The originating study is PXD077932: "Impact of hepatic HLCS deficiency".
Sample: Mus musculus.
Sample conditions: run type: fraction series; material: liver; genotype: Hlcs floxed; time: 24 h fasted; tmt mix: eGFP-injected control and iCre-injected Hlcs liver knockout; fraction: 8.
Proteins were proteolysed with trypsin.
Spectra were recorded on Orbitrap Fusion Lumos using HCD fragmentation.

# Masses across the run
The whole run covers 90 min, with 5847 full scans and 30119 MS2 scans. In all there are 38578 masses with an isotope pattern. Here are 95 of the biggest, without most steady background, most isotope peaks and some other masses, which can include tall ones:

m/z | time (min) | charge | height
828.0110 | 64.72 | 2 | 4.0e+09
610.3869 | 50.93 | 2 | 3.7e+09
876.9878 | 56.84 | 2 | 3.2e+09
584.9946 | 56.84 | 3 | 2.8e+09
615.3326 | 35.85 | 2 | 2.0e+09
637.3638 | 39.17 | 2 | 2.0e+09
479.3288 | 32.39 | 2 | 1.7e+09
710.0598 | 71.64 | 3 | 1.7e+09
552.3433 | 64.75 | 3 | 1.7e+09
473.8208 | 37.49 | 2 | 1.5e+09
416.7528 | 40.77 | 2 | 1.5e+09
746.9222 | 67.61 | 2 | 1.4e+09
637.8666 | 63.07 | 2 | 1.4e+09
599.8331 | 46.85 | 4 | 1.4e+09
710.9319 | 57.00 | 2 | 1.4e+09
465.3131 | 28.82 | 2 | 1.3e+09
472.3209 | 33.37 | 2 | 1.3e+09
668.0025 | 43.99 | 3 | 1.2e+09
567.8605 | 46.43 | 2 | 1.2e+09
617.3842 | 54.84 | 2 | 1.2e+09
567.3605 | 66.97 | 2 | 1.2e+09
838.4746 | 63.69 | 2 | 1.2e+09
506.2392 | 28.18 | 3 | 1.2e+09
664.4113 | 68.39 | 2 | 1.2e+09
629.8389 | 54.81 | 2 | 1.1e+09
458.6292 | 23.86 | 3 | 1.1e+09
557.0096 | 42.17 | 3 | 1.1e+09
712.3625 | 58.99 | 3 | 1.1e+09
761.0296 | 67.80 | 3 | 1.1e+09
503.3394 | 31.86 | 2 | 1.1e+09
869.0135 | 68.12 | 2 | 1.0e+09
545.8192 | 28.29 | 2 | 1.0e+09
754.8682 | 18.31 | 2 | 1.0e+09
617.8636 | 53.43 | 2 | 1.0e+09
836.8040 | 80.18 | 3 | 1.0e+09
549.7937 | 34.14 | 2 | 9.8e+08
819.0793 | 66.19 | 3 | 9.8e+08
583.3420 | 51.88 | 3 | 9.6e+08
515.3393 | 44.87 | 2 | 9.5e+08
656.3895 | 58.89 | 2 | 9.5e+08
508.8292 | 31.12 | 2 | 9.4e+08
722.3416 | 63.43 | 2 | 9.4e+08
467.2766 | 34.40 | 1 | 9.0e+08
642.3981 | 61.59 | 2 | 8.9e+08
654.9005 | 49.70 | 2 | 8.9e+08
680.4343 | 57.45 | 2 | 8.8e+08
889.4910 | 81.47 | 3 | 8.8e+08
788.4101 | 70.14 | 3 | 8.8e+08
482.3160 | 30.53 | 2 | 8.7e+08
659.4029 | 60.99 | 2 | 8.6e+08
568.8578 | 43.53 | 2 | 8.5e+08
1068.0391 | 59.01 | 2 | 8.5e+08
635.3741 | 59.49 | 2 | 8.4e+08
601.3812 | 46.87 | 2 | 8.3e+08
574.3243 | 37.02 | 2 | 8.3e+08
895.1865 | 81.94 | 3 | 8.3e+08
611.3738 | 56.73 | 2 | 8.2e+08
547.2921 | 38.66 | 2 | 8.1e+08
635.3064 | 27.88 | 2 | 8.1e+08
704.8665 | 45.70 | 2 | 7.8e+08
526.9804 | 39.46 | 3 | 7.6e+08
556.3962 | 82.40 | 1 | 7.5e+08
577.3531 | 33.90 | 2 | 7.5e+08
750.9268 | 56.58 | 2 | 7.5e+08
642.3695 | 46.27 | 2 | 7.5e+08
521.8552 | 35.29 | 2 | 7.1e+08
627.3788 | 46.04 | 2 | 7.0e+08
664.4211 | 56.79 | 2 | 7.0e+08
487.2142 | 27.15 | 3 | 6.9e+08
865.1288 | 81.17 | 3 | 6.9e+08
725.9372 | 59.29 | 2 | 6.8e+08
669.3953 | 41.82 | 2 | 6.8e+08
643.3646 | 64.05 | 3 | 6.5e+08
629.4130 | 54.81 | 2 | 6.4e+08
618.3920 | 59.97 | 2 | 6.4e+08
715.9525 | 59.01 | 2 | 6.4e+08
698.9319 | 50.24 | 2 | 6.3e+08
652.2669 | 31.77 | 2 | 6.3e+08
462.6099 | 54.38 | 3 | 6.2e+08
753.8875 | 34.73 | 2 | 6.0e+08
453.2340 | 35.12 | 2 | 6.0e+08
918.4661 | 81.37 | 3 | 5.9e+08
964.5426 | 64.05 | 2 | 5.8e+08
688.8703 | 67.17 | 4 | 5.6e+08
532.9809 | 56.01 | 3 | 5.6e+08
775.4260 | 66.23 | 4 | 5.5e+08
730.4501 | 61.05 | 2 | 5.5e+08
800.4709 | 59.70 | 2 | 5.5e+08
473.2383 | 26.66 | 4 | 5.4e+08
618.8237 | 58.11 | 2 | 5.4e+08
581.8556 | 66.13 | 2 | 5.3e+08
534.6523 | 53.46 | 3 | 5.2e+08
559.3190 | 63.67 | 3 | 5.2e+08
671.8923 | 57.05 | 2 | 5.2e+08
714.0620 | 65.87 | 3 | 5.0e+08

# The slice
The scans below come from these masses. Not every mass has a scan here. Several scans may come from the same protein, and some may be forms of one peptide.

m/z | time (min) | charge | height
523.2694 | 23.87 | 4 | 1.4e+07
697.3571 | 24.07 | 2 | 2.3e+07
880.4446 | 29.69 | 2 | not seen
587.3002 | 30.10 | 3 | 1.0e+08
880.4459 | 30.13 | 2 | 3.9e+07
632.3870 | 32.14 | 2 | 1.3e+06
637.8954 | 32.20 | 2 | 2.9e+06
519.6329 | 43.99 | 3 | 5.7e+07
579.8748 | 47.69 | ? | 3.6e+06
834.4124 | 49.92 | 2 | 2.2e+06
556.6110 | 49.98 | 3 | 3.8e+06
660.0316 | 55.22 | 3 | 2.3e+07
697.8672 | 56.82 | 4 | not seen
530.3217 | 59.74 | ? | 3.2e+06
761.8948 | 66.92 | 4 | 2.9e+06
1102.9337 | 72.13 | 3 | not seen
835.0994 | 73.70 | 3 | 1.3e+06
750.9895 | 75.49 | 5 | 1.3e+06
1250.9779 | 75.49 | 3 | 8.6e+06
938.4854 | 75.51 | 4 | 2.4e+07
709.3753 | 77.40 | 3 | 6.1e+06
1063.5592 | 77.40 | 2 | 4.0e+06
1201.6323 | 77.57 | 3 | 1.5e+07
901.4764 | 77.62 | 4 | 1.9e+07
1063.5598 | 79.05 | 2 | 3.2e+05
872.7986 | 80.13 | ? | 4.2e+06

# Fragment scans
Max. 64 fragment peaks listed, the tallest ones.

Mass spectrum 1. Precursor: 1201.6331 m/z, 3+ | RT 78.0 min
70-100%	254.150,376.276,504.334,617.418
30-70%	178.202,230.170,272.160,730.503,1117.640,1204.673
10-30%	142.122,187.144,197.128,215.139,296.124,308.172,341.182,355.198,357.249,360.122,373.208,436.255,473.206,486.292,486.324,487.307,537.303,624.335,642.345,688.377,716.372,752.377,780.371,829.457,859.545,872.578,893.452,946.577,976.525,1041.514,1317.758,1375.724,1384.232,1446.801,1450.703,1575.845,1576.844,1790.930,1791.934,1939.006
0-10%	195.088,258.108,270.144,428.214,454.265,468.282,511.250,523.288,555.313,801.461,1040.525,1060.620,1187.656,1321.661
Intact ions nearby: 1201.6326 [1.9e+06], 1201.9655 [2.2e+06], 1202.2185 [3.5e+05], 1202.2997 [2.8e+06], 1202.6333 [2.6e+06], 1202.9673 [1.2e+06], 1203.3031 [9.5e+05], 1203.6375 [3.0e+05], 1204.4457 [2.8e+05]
Proposed peptide: LTGLTSSIPDM[+15.9949]ILGHLFSQEELSGNSELIQK[+229.1629]
Probability correct: 90%
Annotation: 187.144 [a2], 195.088 [internal GH], 197.128 [b2-18], 215.139 [b2], 230.170 [intact tag], 254.150 [b3-18], 258.108 [internal QE], 272.160 [b3], 308.172 [internal LGH], 360.122 [internal PDM[+15.9949]], 373.208 [internal TGLT], 376.276 [y1], 468.282 [b5-18], 473.206 [internal IPDM[+15.9949]], 486.292 [b5], 486.324 [y2-18], 487.307 [y2-17], 504.334 [y2], 555.313 [b6-18], 617.418 [y3], 642.345 [b7-18], 730.503 [y4], 859.545 [y5], 946.577 [y6], 1060.620 [y7], 1117.640 [y8], 1187.656 [y9-17], 1204.673 [y9], 1317.758 [y10], 1446.801 [y11], 1575.845 [y12], 1576.844 [y12 13C], 1790.930 [y14], 1791.934 [y14 13C]

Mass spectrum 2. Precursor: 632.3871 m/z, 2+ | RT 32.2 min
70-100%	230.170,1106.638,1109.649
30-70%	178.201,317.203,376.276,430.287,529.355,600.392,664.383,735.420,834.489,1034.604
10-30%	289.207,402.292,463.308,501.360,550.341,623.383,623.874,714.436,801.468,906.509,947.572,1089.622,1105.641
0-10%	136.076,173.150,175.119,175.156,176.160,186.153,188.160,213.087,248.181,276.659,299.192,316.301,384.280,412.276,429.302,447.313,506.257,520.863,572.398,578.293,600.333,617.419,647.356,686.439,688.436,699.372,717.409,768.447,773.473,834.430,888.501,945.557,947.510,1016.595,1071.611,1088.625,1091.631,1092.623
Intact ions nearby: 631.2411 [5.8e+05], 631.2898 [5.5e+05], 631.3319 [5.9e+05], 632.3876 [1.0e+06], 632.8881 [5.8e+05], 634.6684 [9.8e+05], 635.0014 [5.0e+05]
Proposed peptide: [+229.1629]-SIVANSSK[+229.1629]
Probability correct: 99%
Annotation: 230.170 [intact tag], 289.207 [a1], 317.203 [b1], 376.276 [y1], 402.292 [a2], 412.276 [b2-18], 430.287 [b2], 463.308 [y2], 501.360 [a3], 529.355 [b3], 550.341 [y3], 572.398 [a4], 600.392 [b4], 623.383 [parent-18^2+], 623.874 [parent-17^2+], 647.356 [y4-17], 664.383 [y4], 686.439 [a5], 714.436 [b5], 717.409 [y5-18], 735.420 [y5], 773.473 [a6], 801.468 [b6], 834.489 [y6], 888.501 [b7], 947.572 [y7]

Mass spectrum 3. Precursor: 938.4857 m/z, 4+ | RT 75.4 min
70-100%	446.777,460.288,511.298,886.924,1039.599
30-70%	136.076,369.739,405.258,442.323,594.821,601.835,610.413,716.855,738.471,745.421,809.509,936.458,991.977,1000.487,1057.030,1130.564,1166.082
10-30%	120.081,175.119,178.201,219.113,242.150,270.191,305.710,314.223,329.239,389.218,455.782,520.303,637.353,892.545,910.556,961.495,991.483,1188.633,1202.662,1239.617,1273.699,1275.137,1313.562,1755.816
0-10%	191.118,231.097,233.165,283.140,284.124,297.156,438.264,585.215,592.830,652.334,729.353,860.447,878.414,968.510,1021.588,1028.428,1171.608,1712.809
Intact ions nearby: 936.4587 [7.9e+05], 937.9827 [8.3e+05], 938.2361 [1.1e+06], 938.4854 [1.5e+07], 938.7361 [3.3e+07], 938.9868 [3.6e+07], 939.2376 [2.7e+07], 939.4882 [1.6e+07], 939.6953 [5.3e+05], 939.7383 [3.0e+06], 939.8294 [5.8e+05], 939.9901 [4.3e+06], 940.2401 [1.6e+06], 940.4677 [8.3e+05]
Proposed peptide: [+229.1629]-VLPAQATEYAFAFIQVPQDEDARTDAVDSVVR
Probability correct: 99%
Annotation: 120.081 [imm(F)], 136.076 [imm(Y)], 175.119 [y1], 191.118 [internal AF-28], 219.113 [internal AF], 231.097 [internal TE], 242.150 [internal IQ], 297.156 [internal PAQ], 329.239 [b1], 389.218 [internal FIQ], 442.323 [b2], 460.288 [y4], 585.215 [internal PQDED], 594.821 [y11^2+], 610.413 [b4], 652.334 [y12^2+], 716.855 [y13^2+], 738.471 [b5], 745.421 [y7], 809.509 [b6], 860.447 [y8], 878.414 [y16-17^2+], 886.924 [y16^2+], 892.545 [b7-18], 910.556 [b7], 936.458 [y17^2+], 961.495 [y9], 991.483 [y18-18^2+], 991.977 [y18-17^2+], 1000.487 [y18^2+], 1021.588 [b8-18], 1039.599 [b8], 1057.030 [y19^2+], 1130.564 [y20^2+], 1166.082 [y21^2+], 1171.608 [y11-17], 1188.633 [y11], 1202.662 [b9], 1239.617 [y22^2+], 1273.699 [b10], 1275.137 [y23^2+], 1755.816 [y16-17]

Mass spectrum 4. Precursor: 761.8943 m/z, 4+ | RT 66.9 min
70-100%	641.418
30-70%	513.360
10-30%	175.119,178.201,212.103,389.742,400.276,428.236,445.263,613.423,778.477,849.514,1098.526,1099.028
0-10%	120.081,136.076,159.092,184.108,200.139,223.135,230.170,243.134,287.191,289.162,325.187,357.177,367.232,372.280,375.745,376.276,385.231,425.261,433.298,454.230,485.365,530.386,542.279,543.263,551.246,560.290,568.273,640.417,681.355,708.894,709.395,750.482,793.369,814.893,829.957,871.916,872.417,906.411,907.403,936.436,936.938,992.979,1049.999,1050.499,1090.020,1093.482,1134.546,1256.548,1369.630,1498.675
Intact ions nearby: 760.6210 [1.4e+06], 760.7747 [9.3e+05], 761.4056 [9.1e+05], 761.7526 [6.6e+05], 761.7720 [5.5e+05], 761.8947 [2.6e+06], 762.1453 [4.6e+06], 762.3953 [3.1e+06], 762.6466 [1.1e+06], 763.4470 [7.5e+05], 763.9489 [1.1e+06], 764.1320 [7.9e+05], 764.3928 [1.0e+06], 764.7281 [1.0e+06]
Proposed peptide: [+229.1629]-GIIQHAPNLENIELYWNSYN[+0.9840]NRR
Probability correct: 99%
Annotation: 136.076 [imm(Y)], 159.092 [imm(W)], 175.119 [y1], 184.108 [internal PN-28], 212.103 [internal PN], 223.135 [y3^2+], 230.170 [intact tag], 243.134 [internal LE], 287.191 [b1], 325.187 [internal PNL], 357.177 [internal NLE], 372.280 [a2], 389.742 [b5^2+], 400.276 [b2], 425.261 [b6^2+], 428.236 [y3-17], 445.263 [y3], 454.230 [internal PNLE], 485.365 [a3], 513.360 [b3], 542.279 [y4-18], 543.263 [y4-17], 560.290 [y4], 568.273 [internal PNLEN], 613.423 [a4], 641.418 [b4], 681.355 [internal PNLENI], 708.894 [b11^2+], 709.395 [b11^2+ 13C], 750.482 [a5], 778.477 [b5], 814.893 [y12^2+], 829.957 [b13^2+], 849.514 [b6], 871.916 [y13^2+], 872.417 [y13^2+ 13C], 906.411 [y7-18], 907.403 [y7-17], 936.436 [y14^2+], 936.938 [y14^2+ 13C], 992.979 [y15^2+], 1049.999 [y16^2+], 1050.499 [y16^2+ 13C], 1090.020 [y17-17^2+], 1093.482 [y8-17], 1098.526 [y17^2+], 1099.028 [y17^2+ 13C], 1256.548 [y9-17], 1369.630 [y10-17], 1498.675 [y11-17]

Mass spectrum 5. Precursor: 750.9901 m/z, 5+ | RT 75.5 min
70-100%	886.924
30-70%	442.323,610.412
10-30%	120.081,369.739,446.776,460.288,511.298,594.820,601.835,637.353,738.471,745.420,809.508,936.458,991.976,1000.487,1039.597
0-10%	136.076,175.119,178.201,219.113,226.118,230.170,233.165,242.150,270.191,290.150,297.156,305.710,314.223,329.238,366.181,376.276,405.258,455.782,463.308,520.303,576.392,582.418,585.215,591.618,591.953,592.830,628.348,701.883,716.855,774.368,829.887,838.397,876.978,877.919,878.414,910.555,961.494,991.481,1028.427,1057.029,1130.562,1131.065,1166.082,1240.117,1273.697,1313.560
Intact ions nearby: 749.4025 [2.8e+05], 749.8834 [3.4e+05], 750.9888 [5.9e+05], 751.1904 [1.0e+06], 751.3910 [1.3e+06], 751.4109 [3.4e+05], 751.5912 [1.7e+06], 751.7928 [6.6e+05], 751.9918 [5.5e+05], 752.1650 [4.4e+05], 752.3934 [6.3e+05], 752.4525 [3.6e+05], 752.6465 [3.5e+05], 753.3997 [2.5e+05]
Same neutral mass as scan 3, at another charge and at about the same time. Shared peaks include scan 3's y11^2+, y13^2+, y16^2+, y17^2+, y18^2+, y19^2+, y20^2+ and y21^2+.
Proposed peptide: [+229.1629]-VLPAQATEYAFAFIQVPQDEDARTDAVDSVVR
Probability correct: 99%
Annotation: 120.081 [imm(F)], 136.076 [imm(Y)], 175.119 [y1], 219.113 [internal AF], 226.118 [internal PQ], 230.170 [intact tag], 242.150 [internal IQ], 290.150 [internal AFA], 297.156 [internal PAQ], 329.238 [b1], 366.181 [internal FAF], 442.323 [b2], 460.288 [y4], 582.418 [a4], 585.215 [internal PQDED], 591.618 [y16^3+], 591.953 [y16^3+ 13C], 594.820 [y11^2+], 610.412 [b4], 716.855 [y13^2+], 738.471 [b5], 745.420 [y7], 774.368 [y14^2+], 809.508 [b6], 829.887 [y15-17^2+], 838.397 [y15^2+], 877.919 [y16-18^2+], 878.414 [y16-17^2+], 886.924 [y16^2+], 910.555 [b7], 936.458 [y17^2+], 961.494 [y9], 991.481 [y18-18^2+], 991.976 [y18-17^2+], 1000.487 [y18^2+], 1039.597 [b8], 1057.029 [y19^2+], 1130.562 [y20^2+], 1131.065 [y20^2+ 13C], 1166.082 [y21^2+], 1273.697 [b10]

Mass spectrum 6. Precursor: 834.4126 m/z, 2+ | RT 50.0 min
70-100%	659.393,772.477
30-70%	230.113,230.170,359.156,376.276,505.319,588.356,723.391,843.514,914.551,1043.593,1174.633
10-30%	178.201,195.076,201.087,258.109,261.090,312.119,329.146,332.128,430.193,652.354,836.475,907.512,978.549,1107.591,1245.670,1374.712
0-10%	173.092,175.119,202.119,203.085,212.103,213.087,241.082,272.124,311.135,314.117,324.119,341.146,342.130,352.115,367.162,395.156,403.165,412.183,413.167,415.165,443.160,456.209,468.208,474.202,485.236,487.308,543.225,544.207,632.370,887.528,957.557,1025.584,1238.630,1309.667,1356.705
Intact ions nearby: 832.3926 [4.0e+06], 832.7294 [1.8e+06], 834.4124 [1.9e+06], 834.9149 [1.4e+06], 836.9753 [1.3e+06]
Proposed peptide: TQEAMEAALAM[+15.9949]EK[+229.1629]
Probability correct: 99%
Annotation: 202.119 [a2], 212.103 [b2-18], 213.087 [b2-17], 230.113 [b2], 230.170 [intact tag], 272.124 [internal EAA], 311.135 [internal QEA-18], 314.117 [internal EAM-18], 329.146 [internal QEA], 332.128 [internal EAM], 341.146 [b3-18], 342.130 [b3-17], 359.156 [b3], 376.276 [y1], 403.165 [internal AMEA], 412.183 [b4-18], 413.167 [b4-17], 430.193 [b4], 487.308 [y2-18], 505.319 [y2], 543.225 [b5-18], 544.207 [b5-17], 588.356 [y3-64], 652.354 [y3], 659.393 [y4-64], 723.391 [y4], 772.477 [y5-64], 836.475 [y5], 843.514 [y6-64], 907.512 [y6], 914.551 [y7-64], 978.549 [y7], 1043.593 [y8-64], 1107.591 [y8], 1174.633 [y9-64], 1238.630 [y9], 1245.670 [y10-64], 1309.667 [y10], 1374.712 [y11-64]

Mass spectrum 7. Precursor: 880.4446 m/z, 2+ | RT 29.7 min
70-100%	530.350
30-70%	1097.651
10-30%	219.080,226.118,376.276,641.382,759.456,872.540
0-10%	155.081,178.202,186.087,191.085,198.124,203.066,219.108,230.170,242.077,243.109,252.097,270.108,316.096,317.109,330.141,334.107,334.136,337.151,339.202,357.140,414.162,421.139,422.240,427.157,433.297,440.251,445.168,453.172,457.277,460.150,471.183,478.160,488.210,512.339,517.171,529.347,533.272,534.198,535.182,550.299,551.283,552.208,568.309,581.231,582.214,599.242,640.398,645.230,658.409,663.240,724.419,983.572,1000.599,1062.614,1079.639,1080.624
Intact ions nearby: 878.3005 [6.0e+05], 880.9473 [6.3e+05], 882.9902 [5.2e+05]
Proposed peptide: M[+15.9949]ADSGGQPQLTQPGK[+229.1629]
Probability correct: 99%
Annotation: 155.081 [b2-64], 186.087 [internal GQ], 191.085 [a2], 198.124 [internal QP-28], 203.066 [internal DS], 219.080 [b2], 226.118 [internal QP], 230.170 [intact tag], 243.109 [internal GGQ], 270.108 [b3-64], 316.096 [b3-18], 317.109 [internal DSGG], 330.141 [internal SGGQ], 334.107 [b3], 339.202 [internal PQL], 357.140 [b4-64], 376.276 [y1], 414.162 [b5-64], 421.139 [b4], 433.297 [y2], 440.251 [internal PQLT], 460.150 [b5-18], 471.183 [b6-64], 478.160 [b5], 512.339 [y3-18], 517.171 [b6-18], 530.350 [y3], 535.182 [b6], 568.309 [internal PQLTQ], 599.242 [b7-64], 640.398 [y4-18], 641.382 [y4-17], 645.230 [b7-18], 658.409 [y4], 663.240 [b7], 759.456 [y5], 872.540 [y6], 983.572 [y7-17], 1000.599 [y7], 1079.639 [y8-18], 1080.624 [y8-17], 1097.651 [y8]

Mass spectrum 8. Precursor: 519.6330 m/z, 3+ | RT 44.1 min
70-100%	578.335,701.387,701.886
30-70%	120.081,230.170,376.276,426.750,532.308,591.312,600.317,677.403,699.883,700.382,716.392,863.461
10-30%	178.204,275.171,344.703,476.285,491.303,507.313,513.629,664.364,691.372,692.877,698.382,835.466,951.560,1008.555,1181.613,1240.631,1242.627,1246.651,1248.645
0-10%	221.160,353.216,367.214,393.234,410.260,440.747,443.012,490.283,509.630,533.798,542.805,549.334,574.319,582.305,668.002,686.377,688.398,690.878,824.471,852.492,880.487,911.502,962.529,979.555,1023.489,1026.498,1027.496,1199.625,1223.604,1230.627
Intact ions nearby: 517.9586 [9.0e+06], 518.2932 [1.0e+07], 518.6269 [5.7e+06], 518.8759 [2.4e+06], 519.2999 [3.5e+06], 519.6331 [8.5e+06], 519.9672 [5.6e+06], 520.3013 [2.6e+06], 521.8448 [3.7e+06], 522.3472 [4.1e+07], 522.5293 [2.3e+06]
Proposed peptide: [+229.1629]-YRPSFVSDK[+229.1629]
Probability correct: 99%
Annotation: 120.081 [imm(F)], 230.170 [intact tag], 275.171 [b2^2+], 367.214 [b4^2+], 376.276 [y1], 393.234 [b1], 440.747 [b5^2+], 490.283 [b6^2+], 491.303 [y2], 513.629 [parent-18^3+], 532.308 [b2-17], 533.798 [b7^2+], 549.334 [b2], 574.319 [y8-17^2+], 578.335 [y3], 582.305 [b8-18^2+], 591.312 [b8^2+], 677.403 [y4], 716.392 [b4-17], 824.471 [y5], 852.492 [a5], 863.461 [b5-17], 880.487 [b5], 911.502 [y6], 951.560 [a6], 962.529 [b6-17], 979.555 [b6], 1008.555 [y7], 1181.613 [b8]

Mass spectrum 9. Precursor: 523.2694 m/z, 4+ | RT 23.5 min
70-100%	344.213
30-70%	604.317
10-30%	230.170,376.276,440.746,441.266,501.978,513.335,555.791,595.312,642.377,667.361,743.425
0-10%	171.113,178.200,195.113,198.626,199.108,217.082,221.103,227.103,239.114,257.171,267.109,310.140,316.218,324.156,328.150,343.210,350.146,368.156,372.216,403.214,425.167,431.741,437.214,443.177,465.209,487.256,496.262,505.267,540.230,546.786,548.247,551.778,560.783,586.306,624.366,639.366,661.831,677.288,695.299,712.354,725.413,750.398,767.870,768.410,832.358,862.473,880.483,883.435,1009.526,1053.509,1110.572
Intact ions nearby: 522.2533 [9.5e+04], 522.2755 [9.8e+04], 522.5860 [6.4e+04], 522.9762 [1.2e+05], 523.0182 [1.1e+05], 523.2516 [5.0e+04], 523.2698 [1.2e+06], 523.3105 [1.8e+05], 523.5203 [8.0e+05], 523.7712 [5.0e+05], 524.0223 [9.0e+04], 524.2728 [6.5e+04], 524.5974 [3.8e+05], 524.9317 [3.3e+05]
Proposed peptide: [+229.1629]-NPPETDPTEHTEHK[+229.1629]
Probability correct: 99%
Annotation: 171.113 [internal PT-28], 195.113 [internal PP], 199.108 [internal PT], 217.082 [internal TD], 221.103 [internal HT-18], 227.103 [internal PE], 230.170 [intact tag], 239.114 [internal HT], 257.171 [y2^2+], 267.109 [internal EH], 310.140 [internal PET-18], 316.218 [a1], 324.156 [internal PPE], 328.150 [internal PET], 344.213 [b1], 350.146 [internal TEH-18], 368.156 [internal TEH], 372.216 [y4^2+], 376.276 [y1], 403.214 [y8^3+], 431.741 [y5-18^2+], 440.746 [y5^2+], 441.266 [b2], 443.177 [internal PETD], 465.209 [internal PTEH], 496.262 [y6-18^2+], 505.267 [y6^2+], 513.335 [y2], 540.230 [internal PPETD], 546.786 [y7-18^2+], 555.791 [y7^2+], 595.312 [y8-18^2+], 604.317 [y8^2+], 624.366 [y3-18], 639.366 [a4], 642.377 [y3], 661.831 [y9^2+], 667.361 [b4], 695.299 [internal PTEHTE], 712.354 [y10^2+], 725.413 [y4-18], 743.425 [y4], 750.398 [b5-18], 767.870 [y11-18^2+], 768.410 [b5], 862.473 [y5-18], 880.483 [y5], 883.435 [b6], 1009.526 [y6], 1110.572 [y7]

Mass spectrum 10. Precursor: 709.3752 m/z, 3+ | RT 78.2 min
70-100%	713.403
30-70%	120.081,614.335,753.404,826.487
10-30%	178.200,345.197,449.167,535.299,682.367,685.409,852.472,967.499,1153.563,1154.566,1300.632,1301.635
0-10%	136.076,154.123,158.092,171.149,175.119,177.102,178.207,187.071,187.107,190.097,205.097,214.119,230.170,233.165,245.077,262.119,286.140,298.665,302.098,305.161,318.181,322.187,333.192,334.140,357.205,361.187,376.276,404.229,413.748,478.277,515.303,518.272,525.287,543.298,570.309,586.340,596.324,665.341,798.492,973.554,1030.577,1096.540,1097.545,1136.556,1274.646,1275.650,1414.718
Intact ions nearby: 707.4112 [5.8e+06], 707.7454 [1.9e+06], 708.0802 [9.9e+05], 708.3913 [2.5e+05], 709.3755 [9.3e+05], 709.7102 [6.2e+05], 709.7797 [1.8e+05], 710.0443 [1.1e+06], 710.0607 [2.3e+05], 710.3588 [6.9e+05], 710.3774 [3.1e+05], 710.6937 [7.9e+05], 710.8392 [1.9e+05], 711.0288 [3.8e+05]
Proposed peptide: [+229.1629]-DPTAVIFGEDVAFGGVFR
Probability correct: 99%
Annotation: 120.081 [imm(F)], 158.092 [y1-17], 175.119 [y1], 177.102 [internal FG-28], 187.071 [internal GE], 205.097 [internal FG], 214.119 [internal GGV], 230.170 [intact tag], 245.077 [internal ED], 262.119 [internal FGG], 286.140 [internal DVA], 302.098 [internal GED], 305.161 [y2-17], 318.181 [internal IFG], 322.187 [y2], 334.140 [internal FGE], 345.197 [b1], 361.187 [internal FGGV], 404.229 [y3-17], 449.167 [internal FGED], 478.277 [y4], 515.303 [a3], 518.272 [y5-17], 525.287 [b3-18], 535.299 [y5], 543.298 [b3], 586.340 [a4], 596.324 [b4-18], 614.335 [b4], 665.341 [y6-17], 682.367 [y6], 685.409 [a5], 713.403 [b5], 753.404 [y7], 798.492 [a6], 826.487 [b6], 852.472 [y8], 967.499 [y9], 973.554 [b7], 1030.577 [b8], 1096.540 [y10], 1153.563 [y11], 1154.566 [y11 13C], 1274.646 [b10], 1275.650 [b10 13C], 1300.632 [y12]

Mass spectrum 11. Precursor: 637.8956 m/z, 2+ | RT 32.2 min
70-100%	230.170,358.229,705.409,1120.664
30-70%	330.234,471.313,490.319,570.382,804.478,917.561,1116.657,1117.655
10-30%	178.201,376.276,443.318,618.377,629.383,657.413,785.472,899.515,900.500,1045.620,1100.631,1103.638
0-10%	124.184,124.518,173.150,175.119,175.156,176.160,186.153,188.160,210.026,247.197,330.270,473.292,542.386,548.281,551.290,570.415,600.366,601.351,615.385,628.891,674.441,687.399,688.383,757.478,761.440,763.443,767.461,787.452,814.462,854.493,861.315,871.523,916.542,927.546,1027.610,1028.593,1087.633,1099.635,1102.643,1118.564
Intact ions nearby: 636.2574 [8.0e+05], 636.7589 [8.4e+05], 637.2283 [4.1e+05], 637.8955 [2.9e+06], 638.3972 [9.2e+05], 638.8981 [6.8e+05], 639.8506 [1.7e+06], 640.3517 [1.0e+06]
Proposed peptide: [+229.1629]-QLVSQNK[+229.1629]
Probability correct: 99%
Annotation: 230.170 [intact tag], 330.234 [a1], 358.229 [b1], 376.276 [y1], 443.318 [a2], 471.313 [b2], 473.292 [y2-17], 490.319 [y2], 542.386 [a3], 570.382 [b3], 600.366 [y3-18], 601.351 [y3-17], 618.377 [y3], 628.891 [parent-18^2+], 629.383 [parent-17^2+], 657.413 [b4], 687.399 [y4-18], 688.383 [y4-17], 705.409 [y4], 757.478 [a5], 767.461 [b5-18], 785.472 [b5], 787.452 [y5-17], 804.478 [y5], 871.523 [a6], 899.515 [b6], 917.561 [y6]

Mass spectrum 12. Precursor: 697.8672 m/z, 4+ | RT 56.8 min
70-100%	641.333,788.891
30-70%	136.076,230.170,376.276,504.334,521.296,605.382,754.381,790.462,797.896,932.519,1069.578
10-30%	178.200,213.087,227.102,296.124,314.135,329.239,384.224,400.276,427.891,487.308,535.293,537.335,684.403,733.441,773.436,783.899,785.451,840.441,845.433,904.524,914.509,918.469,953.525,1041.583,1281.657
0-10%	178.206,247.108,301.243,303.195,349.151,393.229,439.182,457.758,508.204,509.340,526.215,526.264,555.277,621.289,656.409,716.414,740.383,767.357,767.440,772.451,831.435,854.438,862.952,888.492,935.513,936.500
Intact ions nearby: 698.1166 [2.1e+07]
Proposed peptide: [+229.1629]-VAHFTFHPDPESLQYGQTQK[+229.1629]
Probability correct: 99%
Annotation: 136.076 [imm(Y)], 213.087 [internal PD], 227.102 [internal PE], 230.170 [intact tag], 296.124 [internal PES-18], 301.243 [a1], 303.195 [y3^2+], 314.135 [internal PES], 329.239 [b1], 349.151 [internal QYG], 376.276 [y1], 384.224 [b5-18^2+], 393.229 [b5^2+], 400.276 [b2], 427.891 [b9^3+], 439.182 [internal PDPE], 457.758 [b6-18^2+], 487.308 [y2-17], 504.334 [y2], 509.340 [a3], 526.215 [internal PDPES], 535.293 [b7^2+], 537.335 [b3], 555.277 [internal PESLQ], 605.382 [y3], 641.333 [b9^2+], 656.409 [a4], 684.403 [b4], 716.414 [y4-17], 733.441 [y4], 754.381 [b11^2+], 767.440 [b5-18], 772.451 [y5-18], 773.436 [y5-17], 785.451 [b5], 788.891 [b12-18^2+], 790.462 [y5], 797.896 [b12^2+], 845.433 [b13-18^2+], 854.438 [b13^2+], 904.524 [a6], 914.509 [b6-18], 918.469 [b14^2+], 932.519 [b6], 935.513 [y6-18], 936.500 [y6-17], 953.525 [y6], 1041.583 [a7], 1069.578 [b7], 1281.657 [b9]

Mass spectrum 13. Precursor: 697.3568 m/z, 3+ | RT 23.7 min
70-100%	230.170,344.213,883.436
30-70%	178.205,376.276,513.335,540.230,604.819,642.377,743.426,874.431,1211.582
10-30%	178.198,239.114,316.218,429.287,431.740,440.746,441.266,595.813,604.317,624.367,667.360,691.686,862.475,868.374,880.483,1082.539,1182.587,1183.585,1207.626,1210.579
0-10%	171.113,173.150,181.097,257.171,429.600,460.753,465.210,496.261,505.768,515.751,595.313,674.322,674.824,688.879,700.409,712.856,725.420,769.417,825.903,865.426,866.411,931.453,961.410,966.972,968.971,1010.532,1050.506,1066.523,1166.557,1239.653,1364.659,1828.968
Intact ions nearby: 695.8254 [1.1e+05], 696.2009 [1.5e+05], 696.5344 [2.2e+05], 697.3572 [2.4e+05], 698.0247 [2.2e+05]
The same neutral mass as scan 9, in a different charge state and at about the same time. Shared peaks include scan 9's y1, y2, y2^2+, y3, y4, y5, y5^2+ and y8^2+.
Proposed peptide: [+229.1629]-NPPETDPTEHTEHK[+229.1629]
Probability correct: 99%
Annotation: 230.170 [intact tag], 239.114 [internal HT], 257.171 [y2^2+], 316.218 [a1], 344.213 [b1], 376.276 [y1], 431.740 [y5-18^2+], 440.746 [y5^2+], 441.266 [b2], 465.210 [internal PTEH], 496.261 [y6-18^2+], 513.335 [y2], 540.230 [internal PPETD], 595.313 [y8-18^2+], 604.317 [y8^2+], 604.819 [y8^2+ 13C], 624.367 [y3-18], 642.377 [y3], 667.360 [b4], 674.322 [b10^2+], 674.824 [b10^2+ 13C], 691.686 [parent-17^3+], 725.420 [y4-18], 743.426 [y4], 862.475 [y5-18], 865.426 [b6-18], 866.411 [b6-17], 880.483 [y5], 883.436 [b6], 1182.587 [a9], 1207.626 [y8], 1210.579 [b9], 1211.582 [b9 13C]

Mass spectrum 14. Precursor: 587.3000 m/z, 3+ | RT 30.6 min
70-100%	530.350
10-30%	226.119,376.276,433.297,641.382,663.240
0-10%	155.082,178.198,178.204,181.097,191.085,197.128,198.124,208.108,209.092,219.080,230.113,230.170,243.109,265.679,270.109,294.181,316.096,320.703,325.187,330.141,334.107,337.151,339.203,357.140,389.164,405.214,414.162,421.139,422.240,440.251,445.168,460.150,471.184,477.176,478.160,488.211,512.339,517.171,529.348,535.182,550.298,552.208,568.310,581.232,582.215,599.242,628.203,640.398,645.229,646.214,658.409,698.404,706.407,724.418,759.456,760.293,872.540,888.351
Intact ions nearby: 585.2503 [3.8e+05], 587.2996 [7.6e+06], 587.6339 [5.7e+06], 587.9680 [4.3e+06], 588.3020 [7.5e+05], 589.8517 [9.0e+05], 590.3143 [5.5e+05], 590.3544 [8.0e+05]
Same neutral mass as scan 7, in a different charge state. Shared peaks include that scan's b6, b7, y1, y2, y3, y4, y5 and y6.
Proposed peptide: M[+15.9949]ADSGGQPQLTQPGK[+229.1629]
Probability correct: 99%
Annotation: 155.082 [b2-64], 191.085 [a2], 198.124 [internal QP-28], 219.080 [b2], 226.119 [internal QP], 230.113 [internal TQ], 230.170 [intact tag], 243.109 [internal GGQ], 265.679 [y3^2+], 270.109 [b3-64], 316.096 [b3-18], 330.141 [internal SGGQ], 334.107 [b3], 339.203 [internal PQL], 357.140 [b4-64], 376.276 [y1], 414.162 [b5-64], 421.139 [b4], 433.297 [y2], 440.251 [internal PQLT], 460.150 [b5-18], 471.184 [b6-64], 478.160 [b5], 512.339 [y3-18], 517.171 [b6-18], 530.350 [y3], 535.182 [b6], 568.310 [internal PQLTQ], 599.242 [b7-64], 640.398 [y4-18], 641.382 [y4-17], 645.229 [b7-18], 646.214 [b7-17], 658.409 [y4], 663.240 [b7], 759.456 [y5], 760.293 [b8], 872.540 [y6], 888.351 [b9]

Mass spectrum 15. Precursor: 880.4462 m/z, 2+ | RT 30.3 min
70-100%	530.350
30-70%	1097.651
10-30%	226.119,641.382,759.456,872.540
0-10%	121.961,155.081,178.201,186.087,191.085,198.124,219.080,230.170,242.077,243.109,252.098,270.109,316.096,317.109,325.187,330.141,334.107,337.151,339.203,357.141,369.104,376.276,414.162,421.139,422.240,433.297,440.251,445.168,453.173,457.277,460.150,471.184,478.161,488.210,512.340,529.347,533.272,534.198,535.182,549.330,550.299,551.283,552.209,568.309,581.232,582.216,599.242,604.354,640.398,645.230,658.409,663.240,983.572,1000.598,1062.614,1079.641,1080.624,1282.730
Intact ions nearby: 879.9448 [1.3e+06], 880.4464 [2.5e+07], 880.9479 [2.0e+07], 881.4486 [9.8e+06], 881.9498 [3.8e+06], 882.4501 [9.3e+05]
Same neutral mass as scan 14, at another charge and at about the same time. Shared peaks include scan 14's b6, b7, y1, y2, y3, y4, y5 and y6.
Proposed peptide: M[+15.9949]ADSGGQPQLTQPGK[+229.1629]
Probability correct: 99%
Annotation: 155.081 [b2-64], 186.087 [internal GQ], 191.085 [a2], 198.124 [internal QP-28], 219.080 [b2], 226.119 [internal QP], 230.170 [intact tag], 243.109 [internal GGQ], 270.109 [b3-64], 316.096 [b3-18], 317.109 [internal DSGG], 330.141 [internal SGGQ], 334.107 [b3], 339.203 [internal PQL], 357.141 [b4-64], 376.276 [y1], 414.162 [b5-64], 421.139 [b4], 433.297 [y2], 440.251 [internal PQLT], 460.150 [b5-18], 471.184 [b6-64], 478.161 [b5], 512.340 [y3-18], 530.350 [y3], 535.182 [b6], 549.330 [y8^2+], 568.309 [internal PQLTQ], 599.242 [b7-64], 604.354 [y9-18^2+], 640.398 [y4-18], 641.382 [y4-17], 645.230 [b7-18], 658.409 [y4], 663.240 [b7], 759.456 [y5], 872.540 [y6], 983.572 [y7-17], 1000.598 [y7], 1079.641 [y8-18], 1080.624 [y8-17], 1097.651 [y8], 1282.730 [y10]

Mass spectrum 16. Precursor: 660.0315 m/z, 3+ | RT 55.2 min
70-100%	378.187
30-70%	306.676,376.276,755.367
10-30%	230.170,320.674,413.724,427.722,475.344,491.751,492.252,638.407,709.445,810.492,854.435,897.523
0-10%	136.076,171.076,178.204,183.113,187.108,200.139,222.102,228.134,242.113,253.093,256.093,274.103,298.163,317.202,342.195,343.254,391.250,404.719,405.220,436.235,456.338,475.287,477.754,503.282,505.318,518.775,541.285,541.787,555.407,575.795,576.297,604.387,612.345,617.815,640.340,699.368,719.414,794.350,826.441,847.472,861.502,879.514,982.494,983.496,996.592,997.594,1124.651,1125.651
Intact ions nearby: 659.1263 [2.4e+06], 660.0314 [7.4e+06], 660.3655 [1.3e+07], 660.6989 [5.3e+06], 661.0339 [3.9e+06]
Proposed peptide: [+229.1629]-SWHDVQVSTAYVK[+229.1629]
Probability correct: 99%
Annotation: 136.076 [imm(Y)], 187.108 [internal VS], 200.139 [internal VQ-28], 228.134 [internal VQ], 230.170 [intact tag], 253.093 [internal HD], 317.202 [b1], 320.674 [b3^2+], 376.276 [y1], 378.187 [b4^2+], 427.722 [b5^2+], 475.287 [a2], 475.344 [y2], 491.751 [b6^2+], 492.252 [b6^2+ 13C], 503.282 [b2], 541.285 [b7^2+], 541.787 [b7^2+ 13C], 575.795 [b8-18^2+], 576.297 [b8-18^2+ 13C], 612.345 [a3], 638.407 [y3], 640.340 [b3], 709.445 [y4], 755.367 [b4], 810.492 [y5], 826.441 [a5], 854.435 [b5], 879.514 [y6-18], 897.523 [y6], 982.494 [b6], 983.496 [b6 13C], 996.592 [y7], 997.594 [y7 13C], 1124.651 [y8], 1125.651 [y8 13C]

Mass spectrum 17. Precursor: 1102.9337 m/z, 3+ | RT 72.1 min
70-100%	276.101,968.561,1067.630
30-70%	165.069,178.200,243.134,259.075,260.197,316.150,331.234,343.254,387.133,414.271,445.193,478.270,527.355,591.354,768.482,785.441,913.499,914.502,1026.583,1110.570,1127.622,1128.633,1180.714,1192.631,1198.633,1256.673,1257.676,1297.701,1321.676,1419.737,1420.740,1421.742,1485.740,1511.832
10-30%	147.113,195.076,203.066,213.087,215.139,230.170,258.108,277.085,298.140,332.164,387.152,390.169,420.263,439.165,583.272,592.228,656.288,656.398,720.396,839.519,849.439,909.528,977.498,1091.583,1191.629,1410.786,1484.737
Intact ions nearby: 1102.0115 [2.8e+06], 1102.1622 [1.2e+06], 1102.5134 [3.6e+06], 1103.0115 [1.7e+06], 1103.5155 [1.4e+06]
Proposed peptide: [+229.1629]-IPLSQAEVIQEGSDVTLVAW[+31.9898]GTQVHVIR
Probability correct: 40%
Annotation: 230.170 [intact tag], 298.140 [internal DVT-18], 316.150 [internal DVT], 343.254 [b1], 768.482 [b5], 839.519 [b6], 909.528 [y8], 968.561 [b7], 1067.630 [b8], 1110.570 [y9-17], 1180.714 [b9], 1198.633 [y10], 1297.701 [y11], 1410.786 [y12], 1511.832 [y13]

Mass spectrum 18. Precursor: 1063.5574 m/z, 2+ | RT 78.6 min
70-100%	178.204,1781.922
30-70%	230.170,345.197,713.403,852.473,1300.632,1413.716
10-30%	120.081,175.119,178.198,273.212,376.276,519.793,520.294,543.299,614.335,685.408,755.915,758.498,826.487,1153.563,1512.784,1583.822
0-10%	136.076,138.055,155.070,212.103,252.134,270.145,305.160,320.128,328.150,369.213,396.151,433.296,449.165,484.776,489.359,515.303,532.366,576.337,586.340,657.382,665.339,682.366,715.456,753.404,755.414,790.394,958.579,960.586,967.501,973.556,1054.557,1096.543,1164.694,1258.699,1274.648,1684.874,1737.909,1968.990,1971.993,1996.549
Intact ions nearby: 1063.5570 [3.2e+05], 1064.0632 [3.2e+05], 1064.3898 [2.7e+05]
The same neutral mass as scan 10, in a different charge state and at about the same time. The peaks in common include that scan's y1, y6, y7, y8, y9, y10, y11 and y12.
Proposed peptide: [+229.1629]-DPTAVIFGEDVAFGGVFR
Probability correct: 99%
Annotation: 120.081 [imm(F)], 175.119 [y1], 230.170 [intact tag], 252.134 [internal PTA-18], 270.145 [internal PTA], 305.160 [y2-17], 345.197 [b1], 369.213 [internal PTAV], 449.165 [internal FGED], 515.303 [a3], 543.299 [b3], 586.340 [a4], 614.335 [b4], 665.339 [y6-17], 682.366 [y6], 685.408 [a5], 713.403 [b5], 753.404 [y7], 826.487 [b6], 852.473 [y8], 967.501 [y9], 973.556 [b7], 1054.557 [parent-18^2+], 1096.543 [y10], 1153.563 [y11], 1274.648 [b10], 1300.632 [y12], 1413.716 [y13], 1512.784 [y14], 1583.822 [y15], 1684.874 [y16], 1781.922 [y17]

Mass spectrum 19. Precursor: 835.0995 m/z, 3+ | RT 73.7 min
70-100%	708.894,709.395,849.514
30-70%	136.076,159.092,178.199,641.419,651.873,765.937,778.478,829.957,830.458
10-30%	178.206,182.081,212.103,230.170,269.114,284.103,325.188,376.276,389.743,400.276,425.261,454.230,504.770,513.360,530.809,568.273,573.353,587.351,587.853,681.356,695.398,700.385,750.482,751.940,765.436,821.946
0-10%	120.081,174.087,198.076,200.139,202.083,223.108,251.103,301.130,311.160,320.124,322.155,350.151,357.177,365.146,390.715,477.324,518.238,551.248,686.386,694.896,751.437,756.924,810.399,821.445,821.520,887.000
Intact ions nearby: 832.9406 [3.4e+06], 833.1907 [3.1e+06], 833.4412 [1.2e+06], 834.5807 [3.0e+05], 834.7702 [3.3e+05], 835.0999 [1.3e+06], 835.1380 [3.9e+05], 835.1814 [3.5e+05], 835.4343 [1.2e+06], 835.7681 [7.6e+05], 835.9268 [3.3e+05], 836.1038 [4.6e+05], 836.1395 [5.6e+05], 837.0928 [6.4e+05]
Relative to scan 4, this peptide measures about 541.27 Da lighter. The peaks in common include that scan's b3, b4, b5, b5^2+, b6, b6^2+, b11^2+ and b13^2+.
Proposed peptide: [+229.1629]-GIIQHAPNLENIELYWNSY
Probability correct: 99%
Annotation: 136.076 [imm(Y)], 159.092 [imm(W)], 174.087 [internal NS-28], 182.081 [y1], 202.083 [internal NS], 212.103 [internal PN], 230.170 [intact tag], 251.103 [y2-18], 269.114 [y2], 301.130 [internal WN], 322.155 [internal YW-28], 325.188 [internal PNL], 350.151 [internal YW], 357.177 [internal NLE], 365.146 [y3-18], 389.743 [b5^2+], 400.276 [b2], 425.261 [b6^2+], 454.230 [internal PNLE], 513.360 [b3], 530.809 [b8^2+], 568.273 [internal PNLEN], 587.351 [b9^2+], 587.853 [b9^2+ 13C], 641.419 [b4], 651.873 [b10^2+], 681.356 [internal PNLENI], 700.385 [b11-17^2+], 708.894 [b11^2+], 709.395 [b11^2+ 13C], 750.482 [a5], 756.924 [b12-17^2+], 765.436 [b12^2+], 765.937 [b12^2+ 13C], 778.478 [b5], 821.445 [b13-17^2+], 821.520 [a6], 829.957 [b13^2+], 849.514 [b6]

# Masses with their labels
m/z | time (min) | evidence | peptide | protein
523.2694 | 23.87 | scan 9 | [+229.1629]-NPPETDPTEHTEHK[+229.1629] | Ces1c
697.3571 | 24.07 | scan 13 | [+229.1629]-NPPETDPTEHTEHK[+229.1629] | Ces1c
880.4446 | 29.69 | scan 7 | M[+15.9949]ADSGGQPQLTQPGK[+229.1629] | Ndrg2
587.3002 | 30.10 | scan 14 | M[+15.9949]ADSGGQPQLTQPGK[+229.1629] | Ndrg2
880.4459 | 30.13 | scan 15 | M[+15.9949]ADSGGQPQLTQPGK[+229.1629] | Ndrg2
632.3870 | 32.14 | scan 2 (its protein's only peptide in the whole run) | [+229.1629]-SIVANSSK[+229.1629] | Washc5 (rests on one peptide)
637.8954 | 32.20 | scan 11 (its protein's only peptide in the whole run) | [+229.1629]-QLVSQNK[+229.1629] | Ufl1 (rests on one peptide)
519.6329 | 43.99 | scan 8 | [+229.1629]-YRPSFVSDK[+229.1629] | Ces1c
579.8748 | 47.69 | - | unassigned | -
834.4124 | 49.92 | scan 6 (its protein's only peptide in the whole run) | TQEAMEAALAM[+15.9949]EK[+229.1629] | Ftl1 (rests on one peptide)
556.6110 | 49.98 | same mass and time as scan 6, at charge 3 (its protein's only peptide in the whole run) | TQEAMEAALAM[+15.9949]EK[+229.1629] | Ftl1 (rests on one peptide)
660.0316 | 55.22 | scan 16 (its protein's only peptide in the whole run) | [+229.1629]-SWHDVQVSTAYVK[+229.1629] | Tpd52l2 (rests on one peptide)
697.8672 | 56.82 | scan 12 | [+229.1629]-VAHFTFHPDPESLQYGQTQK[+229.1629] | Bckdhb
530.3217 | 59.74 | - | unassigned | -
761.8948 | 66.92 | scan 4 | [+229.1629]-GIIQHAPNLENIELYWNSYN[+0.9840]NRR | Ndrg2
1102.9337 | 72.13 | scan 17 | [+229.1629]-IPLSQAEVIQEGSDVTLVAW[+31.9898]GTQVHVIR (only a guess) | Bckdhb, if the peptide is right
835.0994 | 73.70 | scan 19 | [+229.1629]-GIIQHAPNLENIELYWNSY | Ndrg2
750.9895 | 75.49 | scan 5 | [+229.1629]-VLPAQATEYAFAFIQVPQDEDARTDAVDSVVR | Snd1
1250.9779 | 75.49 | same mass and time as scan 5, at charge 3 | [+229.1629]-VLPAQATEYAFAFIQVPQDEDARTDAVDSVVR | Snd1
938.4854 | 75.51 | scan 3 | [+229.1629]-VLPAQATEYAFAFIQVPQDEDARTDAVDSVVR | Snd1
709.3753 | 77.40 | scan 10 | [+229.1629]-DPTAVIFGEDVAFGGVFR | Bckdhb
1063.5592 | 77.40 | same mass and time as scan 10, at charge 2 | [+229.1629]-DPTAVIFGEDVAFGGVFR | Bckdhb
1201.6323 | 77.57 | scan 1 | LTGLTSSIPDM[+15.9949]ILGHLFSQEELSGNSELIQK[+229.1629] | Ndrg2
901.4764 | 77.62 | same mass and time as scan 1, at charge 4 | LTGLTSSIPDM[+15.9949]ILGHLFSQEELSGNSELIQK[+229.1629] | Ndrg2
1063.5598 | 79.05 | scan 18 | [+229.1629]-DPTAVIFGEDVAFGGVFR | Bckdhb
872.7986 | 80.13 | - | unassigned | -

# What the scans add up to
- Scans 1, 4, 7, 14, 15 and 19: 4 peptides of Protein NDRG2 (Ndrg2, Q9QYG0). These scans cover residues 186-216, 219-241 and 288-302 of its 371 residues.
- Scans 8, 9 and 13: 2 peptides of Carboxylesterase 1C (Ces1c, P23953). These scans cover residues 438-446 and 541-554 of its 554 residues.
- Scans 10, 12 and 18: 2 peptides of 2-oxoisovalerate dehydrogenase subunit beta, mitochondrial (Bckdhb, Q6P3A8). These scans cover residues 49-68 and 86-103 of its 390 residues. Scan 17 may belong here too.